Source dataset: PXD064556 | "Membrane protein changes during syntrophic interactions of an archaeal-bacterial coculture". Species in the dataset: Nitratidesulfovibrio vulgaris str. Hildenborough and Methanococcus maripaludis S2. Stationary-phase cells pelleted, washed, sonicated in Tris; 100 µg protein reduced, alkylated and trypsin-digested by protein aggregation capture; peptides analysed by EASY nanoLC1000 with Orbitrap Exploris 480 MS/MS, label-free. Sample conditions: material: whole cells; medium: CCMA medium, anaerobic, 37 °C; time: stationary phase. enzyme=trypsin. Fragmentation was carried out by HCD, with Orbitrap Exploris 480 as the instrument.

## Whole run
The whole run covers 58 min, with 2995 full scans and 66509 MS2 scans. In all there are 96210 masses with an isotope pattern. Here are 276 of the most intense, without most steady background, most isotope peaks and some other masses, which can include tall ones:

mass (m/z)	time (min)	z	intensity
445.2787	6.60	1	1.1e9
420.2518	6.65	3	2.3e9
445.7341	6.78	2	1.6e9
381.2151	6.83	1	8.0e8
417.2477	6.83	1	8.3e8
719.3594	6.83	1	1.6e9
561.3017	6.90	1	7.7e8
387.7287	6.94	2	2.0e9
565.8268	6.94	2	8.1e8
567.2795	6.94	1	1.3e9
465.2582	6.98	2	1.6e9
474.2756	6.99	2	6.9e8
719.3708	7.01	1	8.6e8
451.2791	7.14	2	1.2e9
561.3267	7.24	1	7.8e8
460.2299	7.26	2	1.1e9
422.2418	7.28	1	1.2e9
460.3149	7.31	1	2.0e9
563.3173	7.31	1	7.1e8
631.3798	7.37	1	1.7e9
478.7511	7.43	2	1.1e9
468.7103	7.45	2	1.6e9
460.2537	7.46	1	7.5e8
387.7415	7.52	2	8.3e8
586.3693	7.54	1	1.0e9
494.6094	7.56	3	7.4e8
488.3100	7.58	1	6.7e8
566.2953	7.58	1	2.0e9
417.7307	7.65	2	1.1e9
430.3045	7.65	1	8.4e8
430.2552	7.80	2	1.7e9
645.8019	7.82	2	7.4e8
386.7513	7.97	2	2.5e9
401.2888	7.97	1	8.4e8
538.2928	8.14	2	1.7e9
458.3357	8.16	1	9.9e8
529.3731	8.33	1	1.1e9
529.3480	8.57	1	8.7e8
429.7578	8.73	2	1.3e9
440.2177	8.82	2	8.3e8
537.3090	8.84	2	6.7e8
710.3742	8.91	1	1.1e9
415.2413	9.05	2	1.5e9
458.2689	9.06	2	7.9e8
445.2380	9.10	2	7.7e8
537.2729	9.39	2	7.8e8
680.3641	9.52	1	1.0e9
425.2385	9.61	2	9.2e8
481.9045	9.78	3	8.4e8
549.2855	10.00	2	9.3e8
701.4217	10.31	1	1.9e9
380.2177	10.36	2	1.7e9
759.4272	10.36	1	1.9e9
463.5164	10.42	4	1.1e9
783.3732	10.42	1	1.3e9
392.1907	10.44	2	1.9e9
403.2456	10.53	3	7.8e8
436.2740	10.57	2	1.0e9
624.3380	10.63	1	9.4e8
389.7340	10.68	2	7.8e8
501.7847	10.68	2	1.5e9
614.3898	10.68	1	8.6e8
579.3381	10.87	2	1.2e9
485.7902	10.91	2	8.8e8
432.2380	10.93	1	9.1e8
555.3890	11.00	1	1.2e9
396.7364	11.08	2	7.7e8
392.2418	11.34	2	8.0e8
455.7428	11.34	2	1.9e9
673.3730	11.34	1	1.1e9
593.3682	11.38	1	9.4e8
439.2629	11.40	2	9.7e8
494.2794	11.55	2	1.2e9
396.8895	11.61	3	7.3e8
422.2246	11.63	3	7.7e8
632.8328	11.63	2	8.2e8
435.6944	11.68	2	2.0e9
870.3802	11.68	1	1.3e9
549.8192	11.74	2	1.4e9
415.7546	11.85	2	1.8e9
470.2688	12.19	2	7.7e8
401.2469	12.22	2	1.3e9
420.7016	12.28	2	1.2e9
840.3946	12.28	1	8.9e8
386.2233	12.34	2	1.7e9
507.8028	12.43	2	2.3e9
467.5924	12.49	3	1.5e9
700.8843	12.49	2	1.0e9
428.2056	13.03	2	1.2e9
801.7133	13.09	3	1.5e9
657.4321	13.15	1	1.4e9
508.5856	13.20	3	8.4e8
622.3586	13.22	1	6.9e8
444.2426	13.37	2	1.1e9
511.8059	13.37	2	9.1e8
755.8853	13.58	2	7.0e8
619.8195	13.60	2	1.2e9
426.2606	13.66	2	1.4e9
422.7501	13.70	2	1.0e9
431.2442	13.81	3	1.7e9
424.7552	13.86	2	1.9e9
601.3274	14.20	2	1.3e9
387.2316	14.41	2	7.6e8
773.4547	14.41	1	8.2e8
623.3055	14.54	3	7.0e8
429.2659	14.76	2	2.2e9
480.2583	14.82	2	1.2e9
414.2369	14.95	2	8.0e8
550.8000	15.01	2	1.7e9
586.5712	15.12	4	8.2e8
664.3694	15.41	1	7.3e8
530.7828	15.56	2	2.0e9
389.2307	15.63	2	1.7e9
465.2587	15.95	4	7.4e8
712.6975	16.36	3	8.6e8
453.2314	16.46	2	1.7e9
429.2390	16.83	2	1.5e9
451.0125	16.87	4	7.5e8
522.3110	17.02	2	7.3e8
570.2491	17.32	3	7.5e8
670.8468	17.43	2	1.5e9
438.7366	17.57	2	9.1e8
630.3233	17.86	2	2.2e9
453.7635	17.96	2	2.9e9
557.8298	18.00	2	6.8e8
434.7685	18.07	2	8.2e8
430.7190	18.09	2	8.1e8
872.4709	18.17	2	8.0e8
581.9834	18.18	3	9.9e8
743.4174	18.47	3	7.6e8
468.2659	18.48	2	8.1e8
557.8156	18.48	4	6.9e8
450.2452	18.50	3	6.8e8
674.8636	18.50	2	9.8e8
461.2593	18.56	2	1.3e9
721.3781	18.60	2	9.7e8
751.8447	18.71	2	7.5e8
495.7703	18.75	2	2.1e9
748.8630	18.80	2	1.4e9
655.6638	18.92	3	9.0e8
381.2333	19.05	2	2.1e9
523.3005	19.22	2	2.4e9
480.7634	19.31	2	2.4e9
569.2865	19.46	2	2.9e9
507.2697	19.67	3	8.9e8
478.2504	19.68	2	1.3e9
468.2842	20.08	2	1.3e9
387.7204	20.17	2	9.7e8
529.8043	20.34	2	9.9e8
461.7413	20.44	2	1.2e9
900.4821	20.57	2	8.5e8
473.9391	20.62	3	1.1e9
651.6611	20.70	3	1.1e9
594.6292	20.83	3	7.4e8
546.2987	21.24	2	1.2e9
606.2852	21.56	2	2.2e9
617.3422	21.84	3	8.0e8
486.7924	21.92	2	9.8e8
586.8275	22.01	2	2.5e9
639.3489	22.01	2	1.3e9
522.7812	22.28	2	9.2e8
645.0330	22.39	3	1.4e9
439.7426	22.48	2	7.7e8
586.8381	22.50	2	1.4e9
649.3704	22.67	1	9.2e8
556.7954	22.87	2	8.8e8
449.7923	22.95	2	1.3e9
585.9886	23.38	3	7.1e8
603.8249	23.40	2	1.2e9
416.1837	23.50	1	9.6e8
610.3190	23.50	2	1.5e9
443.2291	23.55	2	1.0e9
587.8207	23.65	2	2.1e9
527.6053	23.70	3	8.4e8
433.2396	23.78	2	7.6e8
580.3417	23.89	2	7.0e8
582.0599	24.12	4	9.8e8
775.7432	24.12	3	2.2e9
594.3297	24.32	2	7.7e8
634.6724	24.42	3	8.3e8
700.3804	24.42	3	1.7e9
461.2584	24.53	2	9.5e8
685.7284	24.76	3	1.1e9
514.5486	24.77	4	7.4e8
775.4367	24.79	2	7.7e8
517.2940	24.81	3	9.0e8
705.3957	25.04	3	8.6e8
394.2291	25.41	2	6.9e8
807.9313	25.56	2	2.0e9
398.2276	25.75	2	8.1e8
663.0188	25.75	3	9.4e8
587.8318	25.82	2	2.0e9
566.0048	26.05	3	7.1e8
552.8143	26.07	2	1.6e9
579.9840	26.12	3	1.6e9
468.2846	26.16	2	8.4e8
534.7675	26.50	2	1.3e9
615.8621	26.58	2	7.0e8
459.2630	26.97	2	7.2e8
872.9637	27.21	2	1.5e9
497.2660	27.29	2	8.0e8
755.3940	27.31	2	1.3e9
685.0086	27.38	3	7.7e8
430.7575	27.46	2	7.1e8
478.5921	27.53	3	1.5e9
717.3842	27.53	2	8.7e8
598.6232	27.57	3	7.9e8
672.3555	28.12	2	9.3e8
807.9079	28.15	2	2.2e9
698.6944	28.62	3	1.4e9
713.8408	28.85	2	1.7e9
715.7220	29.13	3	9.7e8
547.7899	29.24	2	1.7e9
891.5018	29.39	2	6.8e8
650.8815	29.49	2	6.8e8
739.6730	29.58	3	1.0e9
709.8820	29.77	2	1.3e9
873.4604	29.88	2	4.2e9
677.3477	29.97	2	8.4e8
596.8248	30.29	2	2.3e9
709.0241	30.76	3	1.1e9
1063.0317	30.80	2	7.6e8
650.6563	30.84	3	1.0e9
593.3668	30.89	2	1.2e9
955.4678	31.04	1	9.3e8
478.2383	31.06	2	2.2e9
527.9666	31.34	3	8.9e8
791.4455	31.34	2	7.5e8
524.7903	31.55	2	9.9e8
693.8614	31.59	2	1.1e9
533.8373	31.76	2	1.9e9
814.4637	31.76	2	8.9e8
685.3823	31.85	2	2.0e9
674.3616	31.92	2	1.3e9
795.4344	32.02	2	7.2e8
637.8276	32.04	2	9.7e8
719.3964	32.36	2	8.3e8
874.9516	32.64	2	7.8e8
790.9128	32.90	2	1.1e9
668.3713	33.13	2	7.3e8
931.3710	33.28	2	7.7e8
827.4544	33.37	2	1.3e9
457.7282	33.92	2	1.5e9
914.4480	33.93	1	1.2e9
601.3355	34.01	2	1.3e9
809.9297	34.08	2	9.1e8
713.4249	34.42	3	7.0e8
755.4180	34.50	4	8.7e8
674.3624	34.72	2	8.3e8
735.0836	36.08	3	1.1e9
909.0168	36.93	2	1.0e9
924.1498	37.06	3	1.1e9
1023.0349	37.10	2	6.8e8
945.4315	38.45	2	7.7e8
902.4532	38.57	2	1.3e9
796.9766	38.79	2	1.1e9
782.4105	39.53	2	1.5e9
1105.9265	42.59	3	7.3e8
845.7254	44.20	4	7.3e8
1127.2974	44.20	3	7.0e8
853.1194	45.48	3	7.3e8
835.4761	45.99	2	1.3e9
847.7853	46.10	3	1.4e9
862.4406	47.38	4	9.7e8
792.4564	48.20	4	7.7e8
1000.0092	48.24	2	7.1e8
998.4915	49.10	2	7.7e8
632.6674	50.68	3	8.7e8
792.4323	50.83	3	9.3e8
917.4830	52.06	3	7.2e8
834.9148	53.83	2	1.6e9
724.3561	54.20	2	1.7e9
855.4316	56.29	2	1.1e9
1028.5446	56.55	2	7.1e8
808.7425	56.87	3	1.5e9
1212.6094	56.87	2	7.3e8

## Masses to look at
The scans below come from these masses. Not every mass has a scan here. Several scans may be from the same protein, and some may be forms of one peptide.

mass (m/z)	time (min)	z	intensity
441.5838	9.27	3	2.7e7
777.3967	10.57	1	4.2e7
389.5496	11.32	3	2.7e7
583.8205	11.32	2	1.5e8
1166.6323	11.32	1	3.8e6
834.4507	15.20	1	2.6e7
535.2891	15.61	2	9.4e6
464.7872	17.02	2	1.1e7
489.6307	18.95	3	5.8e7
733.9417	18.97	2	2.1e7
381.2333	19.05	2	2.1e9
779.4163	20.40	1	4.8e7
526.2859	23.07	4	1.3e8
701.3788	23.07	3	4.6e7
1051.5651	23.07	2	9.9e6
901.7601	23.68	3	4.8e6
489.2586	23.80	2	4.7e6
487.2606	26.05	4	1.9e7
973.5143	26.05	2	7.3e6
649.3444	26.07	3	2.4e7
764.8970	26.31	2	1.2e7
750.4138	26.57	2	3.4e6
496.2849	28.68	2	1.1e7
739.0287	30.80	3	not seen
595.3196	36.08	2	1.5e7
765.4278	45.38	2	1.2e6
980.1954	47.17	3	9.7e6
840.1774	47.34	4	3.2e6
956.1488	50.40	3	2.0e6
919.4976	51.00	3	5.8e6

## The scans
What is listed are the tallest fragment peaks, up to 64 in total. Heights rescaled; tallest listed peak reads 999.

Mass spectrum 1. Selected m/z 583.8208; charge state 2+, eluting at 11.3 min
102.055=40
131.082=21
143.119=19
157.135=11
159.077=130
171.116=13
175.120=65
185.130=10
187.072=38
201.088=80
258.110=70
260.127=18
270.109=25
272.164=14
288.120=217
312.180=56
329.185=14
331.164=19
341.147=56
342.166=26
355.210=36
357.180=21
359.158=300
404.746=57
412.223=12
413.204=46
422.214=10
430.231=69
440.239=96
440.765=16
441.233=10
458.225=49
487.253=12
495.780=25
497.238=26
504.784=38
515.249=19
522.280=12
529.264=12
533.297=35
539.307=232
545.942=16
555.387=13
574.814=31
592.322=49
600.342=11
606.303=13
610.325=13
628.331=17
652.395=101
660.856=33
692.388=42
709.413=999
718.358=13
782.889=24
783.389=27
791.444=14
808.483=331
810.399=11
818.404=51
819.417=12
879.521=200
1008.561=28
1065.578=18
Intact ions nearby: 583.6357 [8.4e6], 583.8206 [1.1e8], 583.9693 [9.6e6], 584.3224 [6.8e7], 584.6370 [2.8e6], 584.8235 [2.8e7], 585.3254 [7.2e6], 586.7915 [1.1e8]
Assignment: TGEAVGIVQHR - 99%
From: P-type Zn(2+) transporter (DVU_2800, Q727Q5, Nitratidesulfovibrio vulgaris)
Matched peaks:
y1	175.120
y2	312.180
y3	440.239
y4	539.307
y5	652.395
y6	709.413
y6(2+)	355.210
y7	808.483
y7(2+)	404.746
y8	879.521
y9	1008.561
y9(2+)	504.784
y10	1065.578
y10(2+)	533.297
b2	159.077
b3	288.120
b4	359.158
b5	458.225
b6	515.249
b7	628.331
y4-NH3	522.280
y6-NH3	692.388
y9-H2O(2+)	495.780
b3-H2O	270.109
b4-H2O	341.147
b6-H2O	497.238
b7-H2O	610.325
a2	131.082
a3	260.127
a4	331.164
a5	430.231
a6	487.253
a7	600.342
precursor-H2O(2+)	574.814
internal GE	187.072
internal EA	201.088
internal GEA	258.110
internal GEAV	357.180
Imm-E	102.055

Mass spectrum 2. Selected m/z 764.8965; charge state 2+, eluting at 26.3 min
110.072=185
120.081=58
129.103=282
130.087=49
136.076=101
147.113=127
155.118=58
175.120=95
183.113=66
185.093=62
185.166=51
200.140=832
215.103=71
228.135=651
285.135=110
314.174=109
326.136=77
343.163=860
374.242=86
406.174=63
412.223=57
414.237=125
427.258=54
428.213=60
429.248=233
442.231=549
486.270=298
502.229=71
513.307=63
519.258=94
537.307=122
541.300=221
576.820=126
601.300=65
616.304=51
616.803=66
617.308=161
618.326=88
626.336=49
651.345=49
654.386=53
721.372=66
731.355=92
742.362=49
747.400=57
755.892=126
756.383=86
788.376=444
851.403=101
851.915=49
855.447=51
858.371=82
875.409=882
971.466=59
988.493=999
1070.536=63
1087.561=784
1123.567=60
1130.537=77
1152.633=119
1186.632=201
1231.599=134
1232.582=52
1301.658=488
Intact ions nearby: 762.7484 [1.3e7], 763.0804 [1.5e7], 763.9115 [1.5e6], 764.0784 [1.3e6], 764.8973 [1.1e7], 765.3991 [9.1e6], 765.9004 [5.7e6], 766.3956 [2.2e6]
Assignment: NIDVVISGNMGPNAK - 99%
From: Dinitrogenase iron-molybdenum cofactor biosynthesis domain-containing protein (MMP0451, Q6M022, Methanococcus maripaludis)
Matched peaks:
y1	147.113
y4	429.248
y5	486.270
y6	617.308
y7	731.355
y8	788.376
y9	875.409
y10	988.493
y11	1087.561
y12	1186.632
y13	1301.658
b2	228.135
b3	343.163
b4	442.231
b5	541.300
b6	654.386
y1-H2O	129.103
y1-NH3	130.087
y4-NH3	412.223
y10-NH3	971.466
y11-NH3	1070.536
b3-NH3	326.136
a2	200.140
a4	414.237
a5	513.307
precursor-H2O(2+)	755.892
precursor-NH3(2+)	756.383
internal DV	215.103
internal DVV	314.174
internal IDVV	427.258

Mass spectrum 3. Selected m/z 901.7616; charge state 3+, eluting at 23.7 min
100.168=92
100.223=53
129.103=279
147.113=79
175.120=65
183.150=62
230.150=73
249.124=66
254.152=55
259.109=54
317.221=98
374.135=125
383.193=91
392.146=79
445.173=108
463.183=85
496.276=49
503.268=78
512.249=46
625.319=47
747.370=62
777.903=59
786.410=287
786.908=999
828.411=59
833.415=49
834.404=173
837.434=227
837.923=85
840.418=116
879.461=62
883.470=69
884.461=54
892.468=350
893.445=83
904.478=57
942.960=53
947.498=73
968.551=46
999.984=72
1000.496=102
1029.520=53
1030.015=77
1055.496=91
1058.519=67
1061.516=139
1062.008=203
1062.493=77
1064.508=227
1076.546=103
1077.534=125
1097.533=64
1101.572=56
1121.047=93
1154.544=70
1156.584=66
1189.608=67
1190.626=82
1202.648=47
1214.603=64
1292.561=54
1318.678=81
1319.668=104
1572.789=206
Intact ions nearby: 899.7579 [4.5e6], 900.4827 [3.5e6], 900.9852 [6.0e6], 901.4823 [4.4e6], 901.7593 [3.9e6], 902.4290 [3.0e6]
Assignment: EFDAIENTNGDSAHGAGIGSAQEVVSK - 90%
From: Dinitrogenase iron-molybdenum cofactor biosynthesis domain-containing protein (MMP0451, Q6M022, Methanococcus maripaludis)
Matched peaks:
y1	147.113
y9	904.478
y13	1202.648
y20(2+)	942.960
y21(2+)	999.984
y22(2+)	1064.508
y23(2+)	1121.047
b3	392.146
b4	463.183
y1-H2O	129.103
y22-H2O(2+)	1055.496
b2-H2O	259.109
b3-H2O	374.135
b4-H2O	445.173
a2	249.124

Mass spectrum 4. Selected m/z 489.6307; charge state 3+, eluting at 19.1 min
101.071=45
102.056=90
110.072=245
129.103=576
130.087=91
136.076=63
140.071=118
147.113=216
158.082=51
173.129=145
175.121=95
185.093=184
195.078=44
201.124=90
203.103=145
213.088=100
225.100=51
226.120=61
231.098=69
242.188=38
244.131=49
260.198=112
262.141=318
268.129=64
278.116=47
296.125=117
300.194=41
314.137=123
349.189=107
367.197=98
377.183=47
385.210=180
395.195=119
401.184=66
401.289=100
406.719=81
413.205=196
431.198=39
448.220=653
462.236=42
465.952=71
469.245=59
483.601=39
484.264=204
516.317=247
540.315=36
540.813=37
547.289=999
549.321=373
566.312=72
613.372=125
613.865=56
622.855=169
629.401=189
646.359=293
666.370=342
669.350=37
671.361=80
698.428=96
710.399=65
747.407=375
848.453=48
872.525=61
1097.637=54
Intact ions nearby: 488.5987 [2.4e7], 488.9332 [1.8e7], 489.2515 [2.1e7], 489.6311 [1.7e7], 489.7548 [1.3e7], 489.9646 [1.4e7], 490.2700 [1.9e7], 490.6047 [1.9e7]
Assignment: AGLKPQDKLDIIR - 99%
From: P-type Zn(2+) transporter (DVU_2800, Q727Q5, Nitratidesulfovibrio vulgaris)
Matched peaks:
y1	175.121
y3	401.289
y4	516.317
y5	629.401
y7	872.525
y9	1097.637
y9(2+)	549.321
y10(2+)	613.372
y12(2+)	698.428
y12(3+)	465.952
y9-H2O(2+)	540.315
y9-NH3(2+)	540.813
a2	101.071
Probable co-eluting peptide: ETTVVWDK (2+), giving y1 147.113, b2 231.098, y2 262.141, y3 448.220, y4 547.289, y5 646.359, y6 747.407, y7 848.453

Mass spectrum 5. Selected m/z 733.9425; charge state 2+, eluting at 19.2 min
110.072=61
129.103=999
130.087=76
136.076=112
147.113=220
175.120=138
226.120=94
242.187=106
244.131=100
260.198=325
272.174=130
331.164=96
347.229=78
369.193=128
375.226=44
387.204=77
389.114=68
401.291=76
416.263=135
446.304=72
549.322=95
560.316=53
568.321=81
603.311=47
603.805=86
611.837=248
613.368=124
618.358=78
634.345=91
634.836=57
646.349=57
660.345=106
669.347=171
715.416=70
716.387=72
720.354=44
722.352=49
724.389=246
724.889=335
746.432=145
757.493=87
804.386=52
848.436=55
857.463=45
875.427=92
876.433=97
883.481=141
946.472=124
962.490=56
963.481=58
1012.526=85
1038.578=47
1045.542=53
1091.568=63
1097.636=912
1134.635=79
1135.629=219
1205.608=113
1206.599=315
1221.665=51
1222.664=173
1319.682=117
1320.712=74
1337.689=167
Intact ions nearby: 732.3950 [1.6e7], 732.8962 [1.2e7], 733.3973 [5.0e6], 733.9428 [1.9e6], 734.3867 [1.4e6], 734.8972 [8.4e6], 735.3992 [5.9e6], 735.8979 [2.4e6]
Same neutral mass as scan 4, in a different charge state and at about the same time. Shared peaks include scan 4's y1, y3, y9, y9(2+) and y10(2+).
Assignment: AGLKPQDKLDIIR - 90%
From: P-type Zn(2+) transporter (DVU_2800, Q727Q5, Nitratidesulfovibrio vulgaris)
Matched peaks:
y1	175.120
y3	401.291
y6	757.493
y9	1097.636
y9(2+)	549.322
y10(2+)	613.368
Probable co-eluting peptide: AEAALEHSVAGSIGR (2+), giving y6 560.316, b7 722.352, y9 883.481, y10 1012.526

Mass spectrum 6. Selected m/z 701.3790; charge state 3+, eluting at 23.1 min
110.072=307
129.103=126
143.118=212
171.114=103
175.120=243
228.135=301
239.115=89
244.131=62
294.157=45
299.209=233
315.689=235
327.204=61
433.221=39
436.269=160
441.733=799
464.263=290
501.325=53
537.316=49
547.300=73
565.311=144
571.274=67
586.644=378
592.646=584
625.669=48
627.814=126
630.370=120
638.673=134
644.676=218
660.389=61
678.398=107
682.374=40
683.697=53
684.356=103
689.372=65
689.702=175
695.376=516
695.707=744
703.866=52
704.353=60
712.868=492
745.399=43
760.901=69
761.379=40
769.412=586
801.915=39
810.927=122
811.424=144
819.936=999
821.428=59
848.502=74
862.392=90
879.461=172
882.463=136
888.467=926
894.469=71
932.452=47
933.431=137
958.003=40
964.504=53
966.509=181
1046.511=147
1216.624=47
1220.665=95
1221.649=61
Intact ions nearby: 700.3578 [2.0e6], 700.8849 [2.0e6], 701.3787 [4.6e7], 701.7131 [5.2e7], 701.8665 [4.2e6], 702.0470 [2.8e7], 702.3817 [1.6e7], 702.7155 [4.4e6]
Assignment: GLGVHTLGILSGDHDEAVRR - 99%
From: P-type Zn(2+) transporter (DVU_2800, Q727Q5, Nitratidesulfovibrio vulgaris)
Matched peaks:
y1	175.120
y4	501.325
y5	630.370
y5(2+)	315.689
y6	745.399
y7	882.463
y7(2+)	441.733
y10(2+)	571.274
y11(2+)	627.814
y12(2+)	684.356
y13(2+)	712.868
y14(2+)	769.412
y15(2+)	819.936
y16(2+)	888.467
y17(3+)	625.669
y18(2+)	966.509
y18(3+)	644.676
y19(3+)	682.374
b2	171.114
b3	228.135
b4	327.204
b5	464.263
b6	565.311
b7	678.398
b9	848.502
b13	1220.665
b19(2+)	964.504
y7-NH3(2+)	433.221
y13-H2O(2+)	703.866
y13-NH3(2+)	704.353
y14-NH3(2+)	760.901
y15-H2O(2+)	810.927
y15-NH3(2+)	811.424
y16-H2O(2+)	879.461
y18-NH3(2+)	958.003
b6-H2O	547.300
b7-H2O	660.389
a2	143.118
a4	299.209
a5	436.269
a6	537.316
precursor-H2O(3+)	695.376
precursor-NH3(3+)	695.707
internal HT	239.115
internal GVH	294.157
Imm-H	110.072
Probable co-eluting peptide: SVGILATENEDVR (2+), giving b3 244.131, y7 862.392, y8 933.431, y9 1046.511, y11 1216.624

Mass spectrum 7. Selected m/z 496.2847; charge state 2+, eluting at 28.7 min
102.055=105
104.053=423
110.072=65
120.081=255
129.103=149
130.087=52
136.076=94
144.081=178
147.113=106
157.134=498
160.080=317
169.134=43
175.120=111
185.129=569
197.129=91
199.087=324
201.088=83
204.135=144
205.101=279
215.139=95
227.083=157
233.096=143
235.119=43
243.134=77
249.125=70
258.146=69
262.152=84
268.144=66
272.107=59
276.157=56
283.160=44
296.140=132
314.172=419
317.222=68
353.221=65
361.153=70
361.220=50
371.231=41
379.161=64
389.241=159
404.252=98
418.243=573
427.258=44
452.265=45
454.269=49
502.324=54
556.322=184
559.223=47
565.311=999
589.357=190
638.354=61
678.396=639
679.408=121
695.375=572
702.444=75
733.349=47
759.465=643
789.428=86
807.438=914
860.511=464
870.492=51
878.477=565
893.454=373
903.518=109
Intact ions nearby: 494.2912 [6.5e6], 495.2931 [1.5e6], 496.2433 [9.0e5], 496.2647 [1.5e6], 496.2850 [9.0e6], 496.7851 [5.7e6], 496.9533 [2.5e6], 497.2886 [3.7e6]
Assignment: LAELFGVSR - 99%
From: Transcriptional regulator, GntR family (DVU_2785, Q727S0, Nitratidesulfovibrio vulgaris)
Matched peaks:
y1	175.120
y2	262.152
y3	361.220
y4	418.243
y5	565.311
y5(2+)	283.160
y6	678.396
y7	807.438
y8	878.477
b2	185.129
b3	314.172
b4	427.258
y7-H2O	789.428
a2	157.134
internal AE	201.088
internal EL-CO	215.139
internal EL	243.134
Imm-E	102.055
Imm-F	120.081

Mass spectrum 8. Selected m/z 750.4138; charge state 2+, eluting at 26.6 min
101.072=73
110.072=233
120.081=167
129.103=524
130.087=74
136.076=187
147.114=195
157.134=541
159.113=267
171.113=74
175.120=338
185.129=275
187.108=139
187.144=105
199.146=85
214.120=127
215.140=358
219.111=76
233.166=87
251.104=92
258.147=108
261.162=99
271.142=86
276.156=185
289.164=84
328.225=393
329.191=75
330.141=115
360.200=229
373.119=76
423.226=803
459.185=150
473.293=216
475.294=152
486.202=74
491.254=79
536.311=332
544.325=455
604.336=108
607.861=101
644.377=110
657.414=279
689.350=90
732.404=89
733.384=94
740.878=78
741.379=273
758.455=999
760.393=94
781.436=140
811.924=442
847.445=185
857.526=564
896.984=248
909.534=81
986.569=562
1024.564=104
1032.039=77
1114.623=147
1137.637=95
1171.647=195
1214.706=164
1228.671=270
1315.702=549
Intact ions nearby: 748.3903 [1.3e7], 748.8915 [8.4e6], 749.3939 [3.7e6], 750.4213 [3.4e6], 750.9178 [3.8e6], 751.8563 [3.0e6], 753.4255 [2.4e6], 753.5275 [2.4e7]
Assignment: AISGGQEVTIALANR - 99%
From: Uncharacterized protein (MMP0636, Q6LZJ1, Methanococcus maripaludis)
Matched peaks:
y1	175.120
y2	289.164
y3	360.200
y5	544.325
y6	657.414
y7	758.455
y8	857.526
y9	986.569
y10	1114.623
y11	1171.647
y12	1228.671
y13	1315.702
b2	185.129
a2	157.134
internal ISG	258.147
internal SGGQ	330.141
Imm-Q	101.072

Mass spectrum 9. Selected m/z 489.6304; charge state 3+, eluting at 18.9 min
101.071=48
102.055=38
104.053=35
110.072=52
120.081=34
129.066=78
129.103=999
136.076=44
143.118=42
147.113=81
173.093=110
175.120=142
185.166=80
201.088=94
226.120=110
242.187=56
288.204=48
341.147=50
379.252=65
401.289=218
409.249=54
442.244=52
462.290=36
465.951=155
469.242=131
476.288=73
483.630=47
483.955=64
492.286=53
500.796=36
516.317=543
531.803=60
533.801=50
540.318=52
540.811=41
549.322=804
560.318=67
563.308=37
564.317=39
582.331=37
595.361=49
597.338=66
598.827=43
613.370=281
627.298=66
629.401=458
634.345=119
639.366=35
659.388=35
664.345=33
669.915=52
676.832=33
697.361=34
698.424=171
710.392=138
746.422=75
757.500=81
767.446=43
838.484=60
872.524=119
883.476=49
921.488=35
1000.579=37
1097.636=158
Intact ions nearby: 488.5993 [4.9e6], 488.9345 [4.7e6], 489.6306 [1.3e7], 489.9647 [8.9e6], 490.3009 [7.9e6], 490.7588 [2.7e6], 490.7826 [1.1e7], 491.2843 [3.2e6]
Same precursor as scan 4 and at about the same time. The peaks in common include scan 4's y4, y5, y7, y9, y9(2+), y10(2+), y12(2+) and y12(3+).
Assignment: AGLKPQDKLDIIR - 99%
From: P-type Zn(2+) transporter (DVU_2800, Q727Q5, Nitratidesulfovibrio vulgaris)
Matched peaks:
y1	175.120
y2	288.204
y3	401.289
y4	516.317
y5	629.401
y6	757.500
y6(2+)	379.252
y7	872.524
y8	1000.579
y8(2+)	500.796
y9	1097.636
y9(2+)	549.322
y10(2+)	613.370
y10(3+)	409.249
y11(2+)	669.915
y12(2+)	698.424
y12(3+)	465.951
b2	129.066
b6	595.361
b7	710.392
b8	838.484
b9(2+)	476.288
b10(2+)	533.801
y8-NH3(2+)	492.286
y9-H2O(2+)	540.318
y9-NH3(2+)	540.811
a2	101.071
precursor-H2O(3+)	483.630
precursor-NH3(3+)	483.955
internal PQ	226.120
internal LK	242.187
internal PQD	341.147
internal KPQD	469.242
internal PQDKL	582.331
Probable co-eluting peptide: AEAALEHSVAGSIGR (3+), giving b2 201.088, y6 560.318, y7 659.388, y8 746.422, y9 883.476

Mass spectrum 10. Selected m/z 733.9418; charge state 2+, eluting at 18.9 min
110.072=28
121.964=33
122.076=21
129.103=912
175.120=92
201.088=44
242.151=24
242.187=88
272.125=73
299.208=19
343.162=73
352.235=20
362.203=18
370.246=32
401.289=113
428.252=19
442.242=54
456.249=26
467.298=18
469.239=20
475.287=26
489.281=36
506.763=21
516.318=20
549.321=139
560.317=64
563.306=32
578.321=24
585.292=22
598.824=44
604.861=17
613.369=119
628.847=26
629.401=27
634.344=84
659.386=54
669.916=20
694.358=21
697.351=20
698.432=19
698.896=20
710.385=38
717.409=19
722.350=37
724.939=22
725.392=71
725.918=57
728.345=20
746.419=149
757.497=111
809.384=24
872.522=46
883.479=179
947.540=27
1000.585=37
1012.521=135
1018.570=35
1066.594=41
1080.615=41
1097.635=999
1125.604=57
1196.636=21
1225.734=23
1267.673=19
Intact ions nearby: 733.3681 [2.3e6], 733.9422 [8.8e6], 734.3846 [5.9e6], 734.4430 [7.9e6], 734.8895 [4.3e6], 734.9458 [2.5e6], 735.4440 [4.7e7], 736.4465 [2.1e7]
Same neutral mass as scan 9, in a different charge state and at about the same time. Shared peaks include that scan's y5, y6, y7, y8, y9, y9(2+), y10(2+) and y11(2+).
Assignment: AGLKPQDKLDIIR - 99%
From: P-type Zn(2+) transporter (DVU_2800, Q727Q5, Nitratidesulfovibrio vulgaris)
Matched peaks:
y1	175.120
y3	401.289
y4	516.318
y5	629.401
y6	757.497
y7	872.522
y8	1000.585
y9	1097.635
y9(2+)	549.321
y10	1225.734
y10(2+)	613.369
y11(2+)	669.916
b3	242.151
b4	370.246
b5	467.298
b7	710.385
b10	1066.594
y7-NH3(2+)	428.252
y9-NH3	1080.615
y10-NH3(2+)	604.861
b4-H2O	352.235
precursor-H2O(2+)	724.939
internal LK	242.187
internal GLK	299.208
internal KPQD	469.239
internal PQDKLD	697.351
Probable co-eluting peptide: AEAALEHSVAGSIGR (2+), giving b2 201.088, b3 272.125, b4 343.162, b5 456.249, y5 489.281, y6 560.317, b6 585.292, y7 659.386, b7 722.350, y8 746.419, b8 809.384, y9 883.479, y10 1012.521, y11 1125.604, y12 1196.636

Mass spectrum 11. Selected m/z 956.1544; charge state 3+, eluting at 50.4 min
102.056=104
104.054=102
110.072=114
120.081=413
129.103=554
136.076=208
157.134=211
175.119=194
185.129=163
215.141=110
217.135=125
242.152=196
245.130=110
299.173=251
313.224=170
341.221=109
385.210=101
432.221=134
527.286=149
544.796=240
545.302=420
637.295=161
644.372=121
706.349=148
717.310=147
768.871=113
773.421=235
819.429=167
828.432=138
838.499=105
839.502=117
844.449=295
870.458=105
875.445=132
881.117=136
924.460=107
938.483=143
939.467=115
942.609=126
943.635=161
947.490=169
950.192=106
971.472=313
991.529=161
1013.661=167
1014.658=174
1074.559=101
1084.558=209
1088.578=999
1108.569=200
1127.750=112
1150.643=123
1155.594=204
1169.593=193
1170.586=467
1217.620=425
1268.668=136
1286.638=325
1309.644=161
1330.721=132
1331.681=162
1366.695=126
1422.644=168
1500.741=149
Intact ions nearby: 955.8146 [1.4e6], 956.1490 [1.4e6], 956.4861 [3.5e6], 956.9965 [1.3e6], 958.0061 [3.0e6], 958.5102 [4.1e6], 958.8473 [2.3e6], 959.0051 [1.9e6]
Assignment: LGDGTYVLSGSEENLIEPFAEVIEQR at M+1 - 98%
From: Transcriptional regulator, GntR family (DVU_2785, Q727S0, Nitratidesulfovibrio vulgaris)
Matched peaks:
y1	175.119
y3	432.221
y4	545.302
y5	644.372
y6	773.421
y7	844.449
y8	991.529
y9	1088.578
y9(2+)	544.796
y10	1217.620
y11	1330.721
b7	706.349
b8	819.429
b14	1422.644
y4-H2O	527.286
y17-H2O(2+)	971.472
internal NLI	341.221
Imm-E	102.056
Imm-F	120.081
Imm-Y	136.076

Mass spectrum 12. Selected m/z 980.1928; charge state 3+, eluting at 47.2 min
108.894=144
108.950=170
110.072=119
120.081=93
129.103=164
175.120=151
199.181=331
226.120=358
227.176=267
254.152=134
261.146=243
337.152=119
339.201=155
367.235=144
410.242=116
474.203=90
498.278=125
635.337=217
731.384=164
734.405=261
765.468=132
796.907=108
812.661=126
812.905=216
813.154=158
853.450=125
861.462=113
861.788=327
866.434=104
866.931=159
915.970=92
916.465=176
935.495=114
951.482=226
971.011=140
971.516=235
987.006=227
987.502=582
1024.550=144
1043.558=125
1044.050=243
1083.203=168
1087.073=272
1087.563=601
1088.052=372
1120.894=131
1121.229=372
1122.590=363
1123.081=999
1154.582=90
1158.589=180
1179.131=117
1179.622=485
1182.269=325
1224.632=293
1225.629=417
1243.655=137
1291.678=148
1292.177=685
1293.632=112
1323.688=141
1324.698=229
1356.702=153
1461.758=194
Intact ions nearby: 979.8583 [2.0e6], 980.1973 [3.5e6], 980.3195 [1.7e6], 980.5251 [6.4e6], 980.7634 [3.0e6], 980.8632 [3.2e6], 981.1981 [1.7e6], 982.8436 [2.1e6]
Assignment: LIEPQIASLAAVN[+0.9840]ATGQDMAELRDALAR - 35% or LIEPQ[+0.9840]IASLAAVNATGQDMAELRDALAR - 25% or LIEPQIASLAAVNATGQ[+0.9840]DMAELRDALAR - 15% or LIEPQIASLAAVNATGQDMAELRDALAR at M+1 - 15%
A deamidated peptide is hard to tell from a heavier isotope of the unmodified one.
From: Transcriptional regulator, GntR family (DVU_2785, Q727S0, Nitratidesulfovibrio vulgaris)
Matched peaks (first sequence):
y1	175.120
y16(2+)	866.931
y17(2+)	916.465
y19(2+)	987.502
y20(2+)	1044.050
y21(2+)	1087.563
y22(2+)	1123.081
y23(2+)	1179.622
y24(2+)	1243.655
y25(2+)	1292.177
y25(3+)	861.788
y26(2+)	1356.702
b2	227.176
b7	765.468
a2	199.181

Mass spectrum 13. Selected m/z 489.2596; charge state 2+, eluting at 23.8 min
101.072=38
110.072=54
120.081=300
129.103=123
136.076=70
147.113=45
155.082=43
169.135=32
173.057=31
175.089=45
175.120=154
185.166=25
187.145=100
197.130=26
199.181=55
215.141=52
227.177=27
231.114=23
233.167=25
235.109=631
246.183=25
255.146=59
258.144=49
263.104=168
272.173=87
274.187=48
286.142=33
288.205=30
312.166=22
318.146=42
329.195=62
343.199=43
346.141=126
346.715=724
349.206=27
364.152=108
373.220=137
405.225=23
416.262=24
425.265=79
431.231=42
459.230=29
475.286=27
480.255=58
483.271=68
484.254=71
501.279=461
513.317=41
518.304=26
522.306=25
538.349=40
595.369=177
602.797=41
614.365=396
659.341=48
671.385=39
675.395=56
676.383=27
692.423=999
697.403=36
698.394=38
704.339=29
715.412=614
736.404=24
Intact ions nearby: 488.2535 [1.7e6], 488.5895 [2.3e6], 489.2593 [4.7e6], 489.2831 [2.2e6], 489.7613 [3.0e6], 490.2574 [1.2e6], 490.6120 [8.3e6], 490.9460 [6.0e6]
Assignment: DFTLQTPR - 99%
From: Transcriptional regulator, GntR family (DVU_2785, Q727S0, Nitratidesulfovibrio vulgaris)
Matched peaks:
y1	175.120
y2	272.173
y3	373.220
y4	501.279
y5	614.365
y6	715.412
b2	263.104
b3	364.152
y2-NH3	255.146
y4-H2O	483.271
y4-NH3	484.254
y6-H2O	697.403
y6-H2O(2+)	349.206
b3-H2O	346.141
b4-H2O	459.230
a2	235.109
precursor-H2O(2+)	480.255
internal TL-CO	187.145
internal TL-H2O	197.130
internal TL	215.141
internal TLQ	343.199
Imm-Q	101.072
Imm-F	120.081
Probable co-eluting peptide: DGIPGIHLR (2+), giving b2 173.057, b3 286.142, y2 288.205, y3 425.265, y4 538.349, y5 595.369, y6 692.423

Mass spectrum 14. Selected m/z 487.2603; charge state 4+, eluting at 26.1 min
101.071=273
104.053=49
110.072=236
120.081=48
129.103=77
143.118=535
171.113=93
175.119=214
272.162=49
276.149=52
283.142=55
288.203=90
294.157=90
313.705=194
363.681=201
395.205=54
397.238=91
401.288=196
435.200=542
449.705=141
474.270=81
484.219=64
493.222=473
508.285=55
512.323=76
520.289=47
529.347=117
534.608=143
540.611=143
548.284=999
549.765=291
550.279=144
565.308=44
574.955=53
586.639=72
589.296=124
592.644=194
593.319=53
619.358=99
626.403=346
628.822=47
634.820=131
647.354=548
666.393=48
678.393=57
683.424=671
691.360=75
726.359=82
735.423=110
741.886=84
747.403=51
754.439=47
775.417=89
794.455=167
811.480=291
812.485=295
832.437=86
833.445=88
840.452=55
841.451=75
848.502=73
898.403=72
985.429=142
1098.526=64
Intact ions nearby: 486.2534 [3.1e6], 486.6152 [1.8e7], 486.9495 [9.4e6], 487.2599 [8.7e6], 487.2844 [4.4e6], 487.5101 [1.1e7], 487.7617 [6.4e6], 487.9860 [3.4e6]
Compared with scan 6, the neutral mass is about 156.10 Da lighter. Recurring here: that scan's b2, b6, b7, b9 and y1. Shifted by that mass, divided by the ion's charge: that scan's y5 to 474.270 (y4 here), y6 to 589.296 (y5 here), y7 to 726.359 (y6 here), y7(2+) to 363.681 (y6(2+) here), y10(2+) to 493.222 (y9(2+) here).
Assignment: GLGVHTLGILSGDHDEAVR - 99%
From: P-type Zn(2+) transporter (DVU_2800, Q727Q5, Nitratidesulfovibrio vulgaris)
Matched peaks:
y1	175.119
y4	474.270
y5	589.296
y6	726.359
y6(2+)	363.681
y8	898.403
y8(2+)	449.705
y9	985.429
y9(2+)	493.222
y10	1098.526
y10(2+)	549.765
y12(2+)	634.820
y13(2+)	691.360
y14(2+)	741.886
y15(3+)	540.611
y17(3+)	592.644
b2	171.113
b6	565.308
b7	678.393
b8	735.423
b9	848.502
b16(3+)	534.608
y9-H2O(2+)	484.219
a2	143.118
internal TLG	272.162
internal GVH	294.157
internal GVHT	395.205
Imm-H	110.072
Probable co-eluting peptide: RYDIVQGPQLLR (3+), giving y2 288.203, y3 401.288, b3 435.200, y4 529.347, b4 548.284, y5 626.403, b5 647.354, y6 683.424, b6 775.417, y7 811.480, b7 832.437

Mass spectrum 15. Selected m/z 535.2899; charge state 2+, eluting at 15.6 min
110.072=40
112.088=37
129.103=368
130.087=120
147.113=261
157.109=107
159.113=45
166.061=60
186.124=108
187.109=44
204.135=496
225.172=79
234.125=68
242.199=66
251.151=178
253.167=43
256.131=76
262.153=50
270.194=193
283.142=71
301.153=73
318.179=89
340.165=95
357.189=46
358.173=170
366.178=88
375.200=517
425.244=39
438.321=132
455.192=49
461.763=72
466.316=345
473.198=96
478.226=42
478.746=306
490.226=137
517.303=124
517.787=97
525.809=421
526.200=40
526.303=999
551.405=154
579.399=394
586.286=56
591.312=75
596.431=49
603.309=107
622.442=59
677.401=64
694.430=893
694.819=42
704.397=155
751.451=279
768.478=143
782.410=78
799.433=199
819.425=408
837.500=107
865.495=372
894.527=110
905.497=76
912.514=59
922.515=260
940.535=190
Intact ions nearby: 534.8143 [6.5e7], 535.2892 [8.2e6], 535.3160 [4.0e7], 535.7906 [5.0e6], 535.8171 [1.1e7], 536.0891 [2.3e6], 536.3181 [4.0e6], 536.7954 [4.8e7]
Assignment: LHDILSESR - 90%
From: Transcriptional regulator, GntR family (DVU_2785, Q727S0, Nitratidesulfovibrio vulgaris)
Matched peaks:
y2	262.153
y4	478.226
y5	591.312
y6	704.397
y7	819.425
y8(2+)	478.746
b2	251.151
b3	366.178
y1-H2O	157.109
Imm-H	110.072
Imm-R-NH3	112.088
Probable co-eluting peptide: RLPVLDGNGK (2+), giving y1 147.113, y2 204.135, b2 270.194, y3 318.179, y4 375.200, b4 466.316, y5 490.226, b5 579.399, y6 603.309, b6 694.430, b7 751.451, y8 799.433, b8 865.495, y9 912.514, b9 922.515

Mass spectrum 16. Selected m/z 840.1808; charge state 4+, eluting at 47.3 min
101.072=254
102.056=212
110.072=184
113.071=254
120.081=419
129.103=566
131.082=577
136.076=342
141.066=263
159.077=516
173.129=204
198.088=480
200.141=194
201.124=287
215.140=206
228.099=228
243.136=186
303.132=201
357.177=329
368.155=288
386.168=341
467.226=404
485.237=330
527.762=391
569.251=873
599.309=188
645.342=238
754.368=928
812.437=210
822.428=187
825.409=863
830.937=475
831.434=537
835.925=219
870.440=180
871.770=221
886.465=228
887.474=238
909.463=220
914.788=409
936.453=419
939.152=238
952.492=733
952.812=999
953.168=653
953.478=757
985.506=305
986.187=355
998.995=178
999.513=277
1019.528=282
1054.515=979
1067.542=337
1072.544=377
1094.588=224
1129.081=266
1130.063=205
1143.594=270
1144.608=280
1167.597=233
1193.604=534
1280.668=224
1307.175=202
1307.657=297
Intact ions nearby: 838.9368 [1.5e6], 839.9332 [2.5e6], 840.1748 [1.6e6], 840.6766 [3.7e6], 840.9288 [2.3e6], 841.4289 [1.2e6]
Assignment: GTGSTVLENIELFEKNELSEITQAGKPHQGM - 95%
From: Dinitrogenase iron-molybdenum cofactor biosynthesis domain-containing protein (MMP0451, Q6M022, Methanococcus maripaludis)
Matched peaks:
y5	569.251
y7	754.368
y8	825.409
y9	953.478
y10	1054.515
y10(2+)	527.762
y11	1167.597
y16(2+)	870.440
y18(2+)	998.995
y19(2+)	1072.544
y20(2+)	1129.081
y21(2+)	1193.604
y23(2+)	1307.175
y23(3+)	871.770
y24(3+)	914.788
y25(3+)	952.492
y26(3+)	985.506
b2	159.077
b4	303.132
y9-NH3	936.453
b2-H2O	141.066
b3-H2O	198.088
b5-H2O	386.168
b6-H2O	485.237
b21-H2O(2+)	1143.594
a2	131.082
precursor-NH3(4+)	835.925
internal TV-CO	173.129
internal TV	201.124
internal IT	215.140
internal LE	243.136
internal LEN	357.177
Imm-Q	101.072
Imm-E	102.056
Imm-H	110.072
Imm-F	120.081

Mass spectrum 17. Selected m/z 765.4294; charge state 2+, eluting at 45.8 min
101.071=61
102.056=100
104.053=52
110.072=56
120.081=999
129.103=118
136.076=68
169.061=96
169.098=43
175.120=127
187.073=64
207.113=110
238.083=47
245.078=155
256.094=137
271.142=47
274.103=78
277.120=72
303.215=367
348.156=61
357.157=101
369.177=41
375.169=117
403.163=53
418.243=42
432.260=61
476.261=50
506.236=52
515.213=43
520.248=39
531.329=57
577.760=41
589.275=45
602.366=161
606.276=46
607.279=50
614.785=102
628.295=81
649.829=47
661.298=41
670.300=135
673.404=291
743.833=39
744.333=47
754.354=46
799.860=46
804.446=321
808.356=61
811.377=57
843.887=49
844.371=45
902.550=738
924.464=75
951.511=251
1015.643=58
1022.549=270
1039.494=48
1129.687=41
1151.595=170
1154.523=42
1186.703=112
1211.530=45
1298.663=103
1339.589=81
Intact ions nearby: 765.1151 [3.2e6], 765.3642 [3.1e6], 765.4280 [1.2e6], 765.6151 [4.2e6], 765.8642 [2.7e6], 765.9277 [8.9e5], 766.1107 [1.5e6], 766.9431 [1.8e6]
Assignment: DEVGNIPFLIGLSR - 99%
From: P-type Zn(2+) transporter (DVU_2800, Q727Q5, Nitratidesulfovibrio vulgaris)
Matched peaks:
y1	175.120
y4	432.260
y8	902.550
y9	1015.643
y10	1129.687
y11	1186.703
b2	245.078
b5	515.213
b6	628.295
internal VGN	271.142
Imm-E	102.056
Imm-F	120.081
Probable co-eluting peptide: EGSFPAAEHTFGIDDGQFEAFMAALDKR (4+), giving b2 187.073, b3 274.103, y2 303.215, y3 418.243, y4 531.329, y5 602.366, y6 673.404, y7 804.446, y8 951.511, y9 1022.549, y10 1151.595, y11 1298.663

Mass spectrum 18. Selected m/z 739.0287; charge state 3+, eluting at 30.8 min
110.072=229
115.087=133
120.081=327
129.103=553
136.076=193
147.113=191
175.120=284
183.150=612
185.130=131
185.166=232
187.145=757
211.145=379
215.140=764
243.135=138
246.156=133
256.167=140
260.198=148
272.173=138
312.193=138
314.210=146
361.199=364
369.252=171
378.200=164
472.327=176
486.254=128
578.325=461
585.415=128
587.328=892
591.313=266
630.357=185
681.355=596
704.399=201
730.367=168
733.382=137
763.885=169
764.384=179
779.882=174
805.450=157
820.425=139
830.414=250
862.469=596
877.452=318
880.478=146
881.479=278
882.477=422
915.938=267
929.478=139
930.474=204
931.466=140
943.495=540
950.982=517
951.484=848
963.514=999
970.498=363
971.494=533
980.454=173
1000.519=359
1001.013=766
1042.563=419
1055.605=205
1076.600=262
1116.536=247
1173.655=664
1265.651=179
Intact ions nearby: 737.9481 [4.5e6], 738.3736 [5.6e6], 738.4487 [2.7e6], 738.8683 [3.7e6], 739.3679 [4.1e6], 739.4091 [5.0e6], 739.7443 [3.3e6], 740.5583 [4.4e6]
Assignment: AAIEGGGTGSDEDGEFHLLIAR - 90%
From: Transcriptional regulator, GntR family (DVU_2785, Q727S0, Nitratidesulfovibrio vulgaris)
Matched peaks:
y1	175.120
y2	246.156
y4	472.327
y5	585.415
y9	1055.605
y14(2+)	779.882
y15(2+)	830.414
y18(2+)	915.938
y19(2+)	980.454
b3	256.167
a2	115.087
Imm-H	110.072
Imm-F	120.081

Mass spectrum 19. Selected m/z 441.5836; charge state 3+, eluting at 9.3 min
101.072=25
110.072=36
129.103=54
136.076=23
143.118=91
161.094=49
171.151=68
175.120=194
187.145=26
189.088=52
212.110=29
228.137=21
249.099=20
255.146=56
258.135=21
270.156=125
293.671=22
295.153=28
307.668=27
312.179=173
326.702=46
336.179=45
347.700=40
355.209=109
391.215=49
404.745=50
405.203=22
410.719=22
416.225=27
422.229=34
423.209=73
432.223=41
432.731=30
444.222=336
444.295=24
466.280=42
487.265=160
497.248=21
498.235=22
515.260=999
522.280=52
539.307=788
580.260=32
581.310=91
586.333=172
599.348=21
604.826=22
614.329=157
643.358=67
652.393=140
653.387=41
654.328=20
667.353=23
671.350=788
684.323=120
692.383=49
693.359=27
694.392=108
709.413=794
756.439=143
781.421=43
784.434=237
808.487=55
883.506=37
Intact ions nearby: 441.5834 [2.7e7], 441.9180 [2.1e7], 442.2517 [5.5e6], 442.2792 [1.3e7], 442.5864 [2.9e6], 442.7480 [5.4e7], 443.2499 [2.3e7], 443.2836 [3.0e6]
Relative to scan 1, this peptide measures about 156.10 Da heavier. The peaks in common include that scan's y1, y2, y4, y5, y6, y6(2+), y7 and y7(2+). Moved by the same mass: scan 1's b3 to 444.222 (b4 here), b4 to 515.260 (b5 here), b5 to 614.329 (b6 here), b6 to 671.350 (b7 here), b7 to 784.434 (b8 here).
Assignment: RTGEAVGIVQHR - 99%
From: P-type Zn(2+) transporter (DVU_2800, Q727Q5, Nitratidesulfovibrio vulgaris)
Matched peaks:
y1	175.120
y2	312.179
y4	539.307
y4(2+)	270.156
y5	652.393
y5(2+)	326.702
y6	709.413
y6(2+)	355.209
y7	808.487
y7(2+)	404.745
b4	444.222
b5	515.260
b5(2+)	258.135
b6	614.329
b6(2+)	307.668
b7	671.350
b7(2+)	336.179
b8	784.434
b9	883.506
y2-NH3	295.153
y3-H2O	422.229
y3-NH3	423.209
y3-NH3(2+)	212.110
y4-NH3	522.280
y6-NH3	692.383
b5-H2O	497.248
b5-NH3	498.235
b7-NH3	654.328
a4	416.225
a5	487.265
a6	586.333
a7	643.358
a8	756.439
internal VQ	228.137
Imm-Q	101.072
Imm-H	110.072

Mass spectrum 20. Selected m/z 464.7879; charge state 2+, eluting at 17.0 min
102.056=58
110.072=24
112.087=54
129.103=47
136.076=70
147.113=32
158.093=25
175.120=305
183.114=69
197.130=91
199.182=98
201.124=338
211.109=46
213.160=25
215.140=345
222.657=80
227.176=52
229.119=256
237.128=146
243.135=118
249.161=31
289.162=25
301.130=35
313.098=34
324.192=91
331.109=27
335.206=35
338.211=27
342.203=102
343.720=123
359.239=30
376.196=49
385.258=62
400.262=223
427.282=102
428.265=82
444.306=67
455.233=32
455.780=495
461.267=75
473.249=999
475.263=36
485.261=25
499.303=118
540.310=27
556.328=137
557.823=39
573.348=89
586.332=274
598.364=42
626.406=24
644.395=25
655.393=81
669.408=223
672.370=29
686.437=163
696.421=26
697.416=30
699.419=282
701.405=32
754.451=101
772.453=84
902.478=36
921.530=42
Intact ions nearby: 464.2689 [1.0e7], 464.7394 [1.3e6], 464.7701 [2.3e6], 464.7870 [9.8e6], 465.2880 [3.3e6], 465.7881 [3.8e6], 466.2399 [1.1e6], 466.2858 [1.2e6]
Assignment: EILELRR - 60% or EIIELRR - 25%
These differ only by I and L, which have the same mass.
From: Transcriptional regulator, GntR family (DVU_2785, Q727S0, Nitratidesulfovibrio vulgaris)
Matched peaks (first sequence):
y1	175.120
y3	444.306
y4	573.348
y5	686.437
y5(2+)	343.720
y6(2+)	400.262
b2	243.135
b4	485.261
b6	754.451
y1-NH3	158.093
y3-NH3	427.282
y4-NH3	556.328
y5-NH3	669.408
y5-NH3(2+)	335.206
b3-H2O	338.211
a1	102.056
a2	215.140
precursor-H2O(2+)	455.780
Imm-R-NH3	112.087
Probable co-eluting peptide: EVILPSGGR (2+), giving b2 229.119, y3 289.162, b3 342.203, y4 376.196, y5 473.249, y6 586.332, y7 699.419

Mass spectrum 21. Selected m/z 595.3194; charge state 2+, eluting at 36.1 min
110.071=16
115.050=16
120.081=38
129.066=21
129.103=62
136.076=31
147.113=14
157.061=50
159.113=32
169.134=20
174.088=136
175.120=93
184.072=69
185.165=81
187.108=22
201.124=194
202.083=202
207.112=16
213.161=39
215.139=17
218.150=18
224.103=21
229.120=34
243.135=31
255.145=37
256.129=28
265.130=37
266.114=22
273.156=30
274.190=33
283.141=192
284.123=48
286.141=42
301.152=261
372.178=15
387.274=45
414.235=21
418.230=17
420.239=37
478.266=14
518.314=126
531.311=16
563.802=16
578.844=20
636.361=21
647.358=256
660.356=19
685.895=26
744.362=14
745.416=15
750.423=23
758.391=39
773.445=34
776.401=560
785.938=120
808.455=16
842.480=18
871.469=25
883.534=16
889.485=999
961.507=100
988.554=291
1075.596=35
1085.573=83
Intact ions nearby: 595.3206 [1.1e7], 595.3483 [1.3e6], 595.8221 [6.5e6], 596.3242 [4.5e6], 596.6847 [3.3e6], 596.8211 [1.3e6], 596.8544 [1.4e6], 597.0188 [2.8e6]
Assignment: NSVLEEMLVR - 99%
From: Transcriptional regulator, GntR family (DVU_2785, Q727S0, Nitratidesulfovibrio vulgaris)
Matched peaks:
y1	175.120
y2	274.190
y3	387.274
y4	518.314
y5	647.358
y6	776.401
y7	889.485
y8	988.554
y9	1075.596
b2	202.083
b3	301.152
b4	414.235
y6-H2O	758.391
y7-H2O	871.469
b2-H2O	184.072
b3-H2O	283.141
b3-NH3	284.123
a2	174.088
a3	273.156
internal SV-CO	159.113
internal VL-CO	185.165
internal SV	187.108
internal VL	213.161
internal LE-CO	215.139
internal LE	243.135
internal LEE	372.178

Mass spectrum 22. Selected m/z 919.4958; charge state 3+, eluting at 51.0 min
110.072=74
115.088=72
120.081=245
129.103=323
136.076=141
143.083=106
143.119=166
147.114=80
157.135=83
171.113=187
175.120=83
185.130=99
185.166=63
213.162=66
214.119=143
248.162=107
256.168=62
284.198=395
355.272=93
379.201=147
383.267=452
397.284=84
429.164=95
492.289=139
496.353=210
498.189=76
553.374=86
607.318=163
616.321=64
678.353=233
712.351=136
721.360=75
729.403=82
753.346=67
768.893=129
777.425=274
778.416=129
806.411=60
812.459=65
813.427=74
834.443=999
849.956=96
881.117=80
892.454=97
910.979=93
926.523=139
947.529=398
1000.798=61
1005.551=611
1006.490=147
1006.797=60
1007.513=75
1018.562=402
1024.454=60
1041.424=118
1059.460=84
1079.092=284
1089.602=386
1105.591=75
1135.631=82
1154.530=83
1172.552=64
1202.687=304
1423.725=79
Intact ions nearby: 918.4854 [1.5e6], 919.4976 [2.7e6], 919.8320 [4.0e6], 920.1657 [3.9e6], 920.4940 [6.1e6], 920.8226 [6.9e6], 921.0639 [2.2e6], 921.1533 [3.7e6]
Assignment: AVLVLGQMNPDTDSIIAAIGVADLMTK - 75%
Matched peaks:
y1	147.114
y2	248.162
y3	379.201
y4	492.289
y5	607.318
y6	678.353
y7	777.425
y8	834.443
y9	947.529
y10	1018.562
y11	1089.602
y12	1202.687
b2	171.113
b3	284.198
b4	383.267
b5	496.353
b6	553.374
b9	926.523
y1-H2O	129.103
b10-H2O	1005.551
a2	143.119
a4	355.272
internal AA-CO	115.088
internal AA	143.083
internal IA-CO	157.135
internal IA	185.130
internal VL-CO	185.166
internal VL	213.162
internal IAA	256.168
internal PDTD	429.164

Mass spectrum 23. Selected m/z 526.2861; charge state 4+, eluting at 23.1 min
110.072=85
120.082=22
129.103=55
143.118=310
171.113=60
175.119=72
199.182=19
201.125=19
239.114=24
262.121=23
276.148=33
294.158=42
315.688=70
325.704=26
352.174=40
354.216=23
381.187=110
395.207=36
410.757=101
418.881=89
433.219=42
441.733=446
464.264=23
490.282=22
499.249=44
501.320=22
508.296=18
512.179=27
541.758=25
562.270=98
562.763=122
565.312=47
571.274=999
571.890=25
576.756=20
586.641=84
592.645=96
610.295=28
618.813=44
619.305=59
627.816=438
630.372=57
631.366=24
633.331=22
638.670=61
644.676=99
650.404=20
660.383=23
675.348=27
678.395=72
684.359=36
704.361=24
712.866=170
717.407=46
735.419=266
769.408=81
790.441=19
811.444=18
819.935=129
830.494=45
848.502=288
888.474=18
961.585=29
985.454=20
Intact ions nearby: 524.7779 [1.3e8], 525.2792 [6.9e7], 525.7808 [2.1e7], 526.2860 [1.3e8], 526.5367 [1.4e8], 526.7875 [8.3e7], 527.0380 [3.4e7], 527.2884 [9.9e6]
Same neutral mass as scan 6, in a different charge state and at about the same time. Shared peaks include that scan's y10(2+), y11(2+), y12(2+), y13(2+), y14(2+), y15(2+), y16(2+) and y18(3+).
Assignment: GLGVHTLGILSGDHDEAVRR - 99%
From: P-type Zn(2+) transporter (DVU_2800, Q727Q5, Nitratidesulfovibrio vulgaris)
Matched peaks:
y1	175.119
y5	630.372
y5(2+)	315.688
y7(2+)	441.733
y8(2+)	499.249
y9(3+)	352.174
y10(2+)	571.274
y10(3+)	381.187
y11(2+)	627.816
y11(3+)	418.881
y12(2+)	684.359
y13(2+)	712.866
y14(2+)	769.408
y15(2+)	819.935
y16(2+)	888.474
y16(3+)	592.645
y18(3+)	644.676
b2	171.113
b5	464.264
b6	565.312
b7	678.395
b8	735.419
b9	848.502
b10	961.585
y7-NH3(2+)	433.219
y10-H2O(2+)	562.270
y10-NH3(2+)	562.763
y11-H2O(2+)	618.813
y11-NH3(2+)	619.305
y12-H2O(2+)	675.348
y13-NH3(2+)	704.361
b7-H2O	660.383
b8-H2O	717.407
b9-H2O	830.494
a2	143.118
a7	650.404
internal LS	201.125
internal HT	239.114
internal GVH	294.158
internal GVHT	395.207
Imm-H	110.072

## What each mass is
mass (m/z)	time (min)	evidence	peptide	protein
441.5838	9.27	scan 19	RTGEAVGIVQHR	P-type Zn(2+) transporter (Q727Q5)
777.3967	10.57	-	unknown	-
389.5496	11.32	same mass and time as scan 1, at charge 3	TGEAVGIVQHR	P-type Zn(2+) transporter (Q727Q5)
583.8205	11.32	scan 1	TGEAVGIVQHR	P-type Zn(2+) transporter (Q727Q5)
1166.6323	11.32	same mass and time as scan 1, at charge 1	TGEAVGIVQHR	P-type Zn(2+) transporter (Q727Q5)
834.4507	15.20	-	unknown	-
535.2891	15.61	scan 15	LHDILSESR	Transcriptional regulator, GntR family (Q727S0)
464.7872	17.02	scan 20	EILELRR (I or L uncertain)	Transcriptional regulator, GntR family (Q727S0)
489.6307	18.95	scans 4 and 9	AGLKPQDKLDIIR	P-type Zn(2+) transporter (Q727Q5)
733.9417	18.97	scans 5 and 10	AGLKPQDKLDIIR	P-type Zn(2+) transporter (Q727Q5)
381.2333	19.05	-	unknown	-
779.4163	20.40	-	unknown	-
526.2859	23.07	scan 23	GLGVHTLGILSGDHDEAVRR	P-type Zn(2+) transporter (Q727Q5)
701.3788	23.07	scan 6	GLGVHTLGILSGDHDEAVRR	P-type Zn(2+) transporter (Q727Q5)
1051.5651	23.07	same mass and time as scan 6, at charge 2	GLGVHTLGILSGDHDEAVRR	P-type Zn(2+) transporter (Q727Q5)
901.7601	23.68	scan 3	EFDAIENTNGDSAHGAGIGSAQEVVSK	Dinitrogenase iron-molybdenum cofactor biosynthesis domain-containing protein (Q6M022)
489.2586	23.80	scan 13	DFTLQTPR	Transcriptional regulator, GntR family (Q727S0)
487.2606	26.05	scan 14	GLGVHTLGILSGDHDEAVR	P-type Zn(2+) transporter (Q727Q5)
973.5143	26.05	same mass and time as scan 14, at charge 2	GLGVHTLGILSGDHDEAVR	P-type Zn(2+) transporter (Q727Q5)
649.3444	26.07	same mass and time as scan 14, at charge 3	GLGVHTLGILSGDHDEAVR	P-type Zn(2+) transporter (Q727Q5)
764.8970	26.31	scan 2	NIDVVISGNMGPNAK	Dinitrogenase iron-molybdenum cofactor biosynthesis domain-containing protein (Q6M022)
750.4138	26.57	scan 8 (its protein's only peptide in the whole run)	AISGGQEVTIALANR	Uncharacterized protein (Q6LZJ1) (rests on one peptide)
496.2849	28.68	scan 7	LAELFGVSR	Transcriptional regulator, GntR family (Q727S0)
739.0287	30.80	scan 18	AAIEGGGTGSDEDGEFHLLIAR	Transcriptional regulator, GntR family (Q727S0)
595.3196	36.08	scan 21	NSVLEEMLVR	Transcriptional regulator, GntR family (Q727S0)
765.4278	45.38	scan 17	DEVGNIPFLIGLSR	P-type Zn(2+) transporter (Q727Q5)
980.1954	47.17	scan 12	LIEPQIASLAAVN[+0.9840]ATGQDMAELRDALAR (uncertain)	Transcriptional regulator, GntR family (Q727S0)
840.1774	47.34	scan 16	GTGSTVLENIELFEKNELSEITQAGKPHQGM	Dinitrogenase iron-molybdenum cofactor biosynthesis domain-containing protein (Q6M022)
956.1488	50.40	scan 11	LGDGTYVLSGSEENLIEPFAEVIEQR at M+1	Transcriptional regulator, GntR family (Q727S0)
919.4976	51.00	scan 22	AVLVLGQMNPDTDSIIAAIGVADLMTK (uncertain)	-

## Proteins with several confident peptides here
- Scans 1, 4, 5, 6, 9, 10, 14, 17, 19 and 23: 6 peptides of P-type Zn(2+) transporter (DVU_2800, Q727Q5, Nitratidesulfovibrio vulgaris). These scans cover residues 464-507 and 557-570 of its 633 residues.
- Scans 2, 3 and 16: 3 peptides of Dinitrogenase iron-molybdenum cofactor biosynthesis domain-containing protein (MMP0451, Q6M022, Methanococcus maripaludis). These scans cover residues 35-76 and 89-119 of its 119 residues.
- Scans 7, 11, 12, 13, 15, 18, 20 and 21: 8 peptides of Transcriptional regulator, GntR family (DVU_2785, Q727S0, Nitratidesulfovibrio vulgaris). These scans cover residues 41-49, 69-94, 100-134, 137-158 and 162-188 of its 237 residues.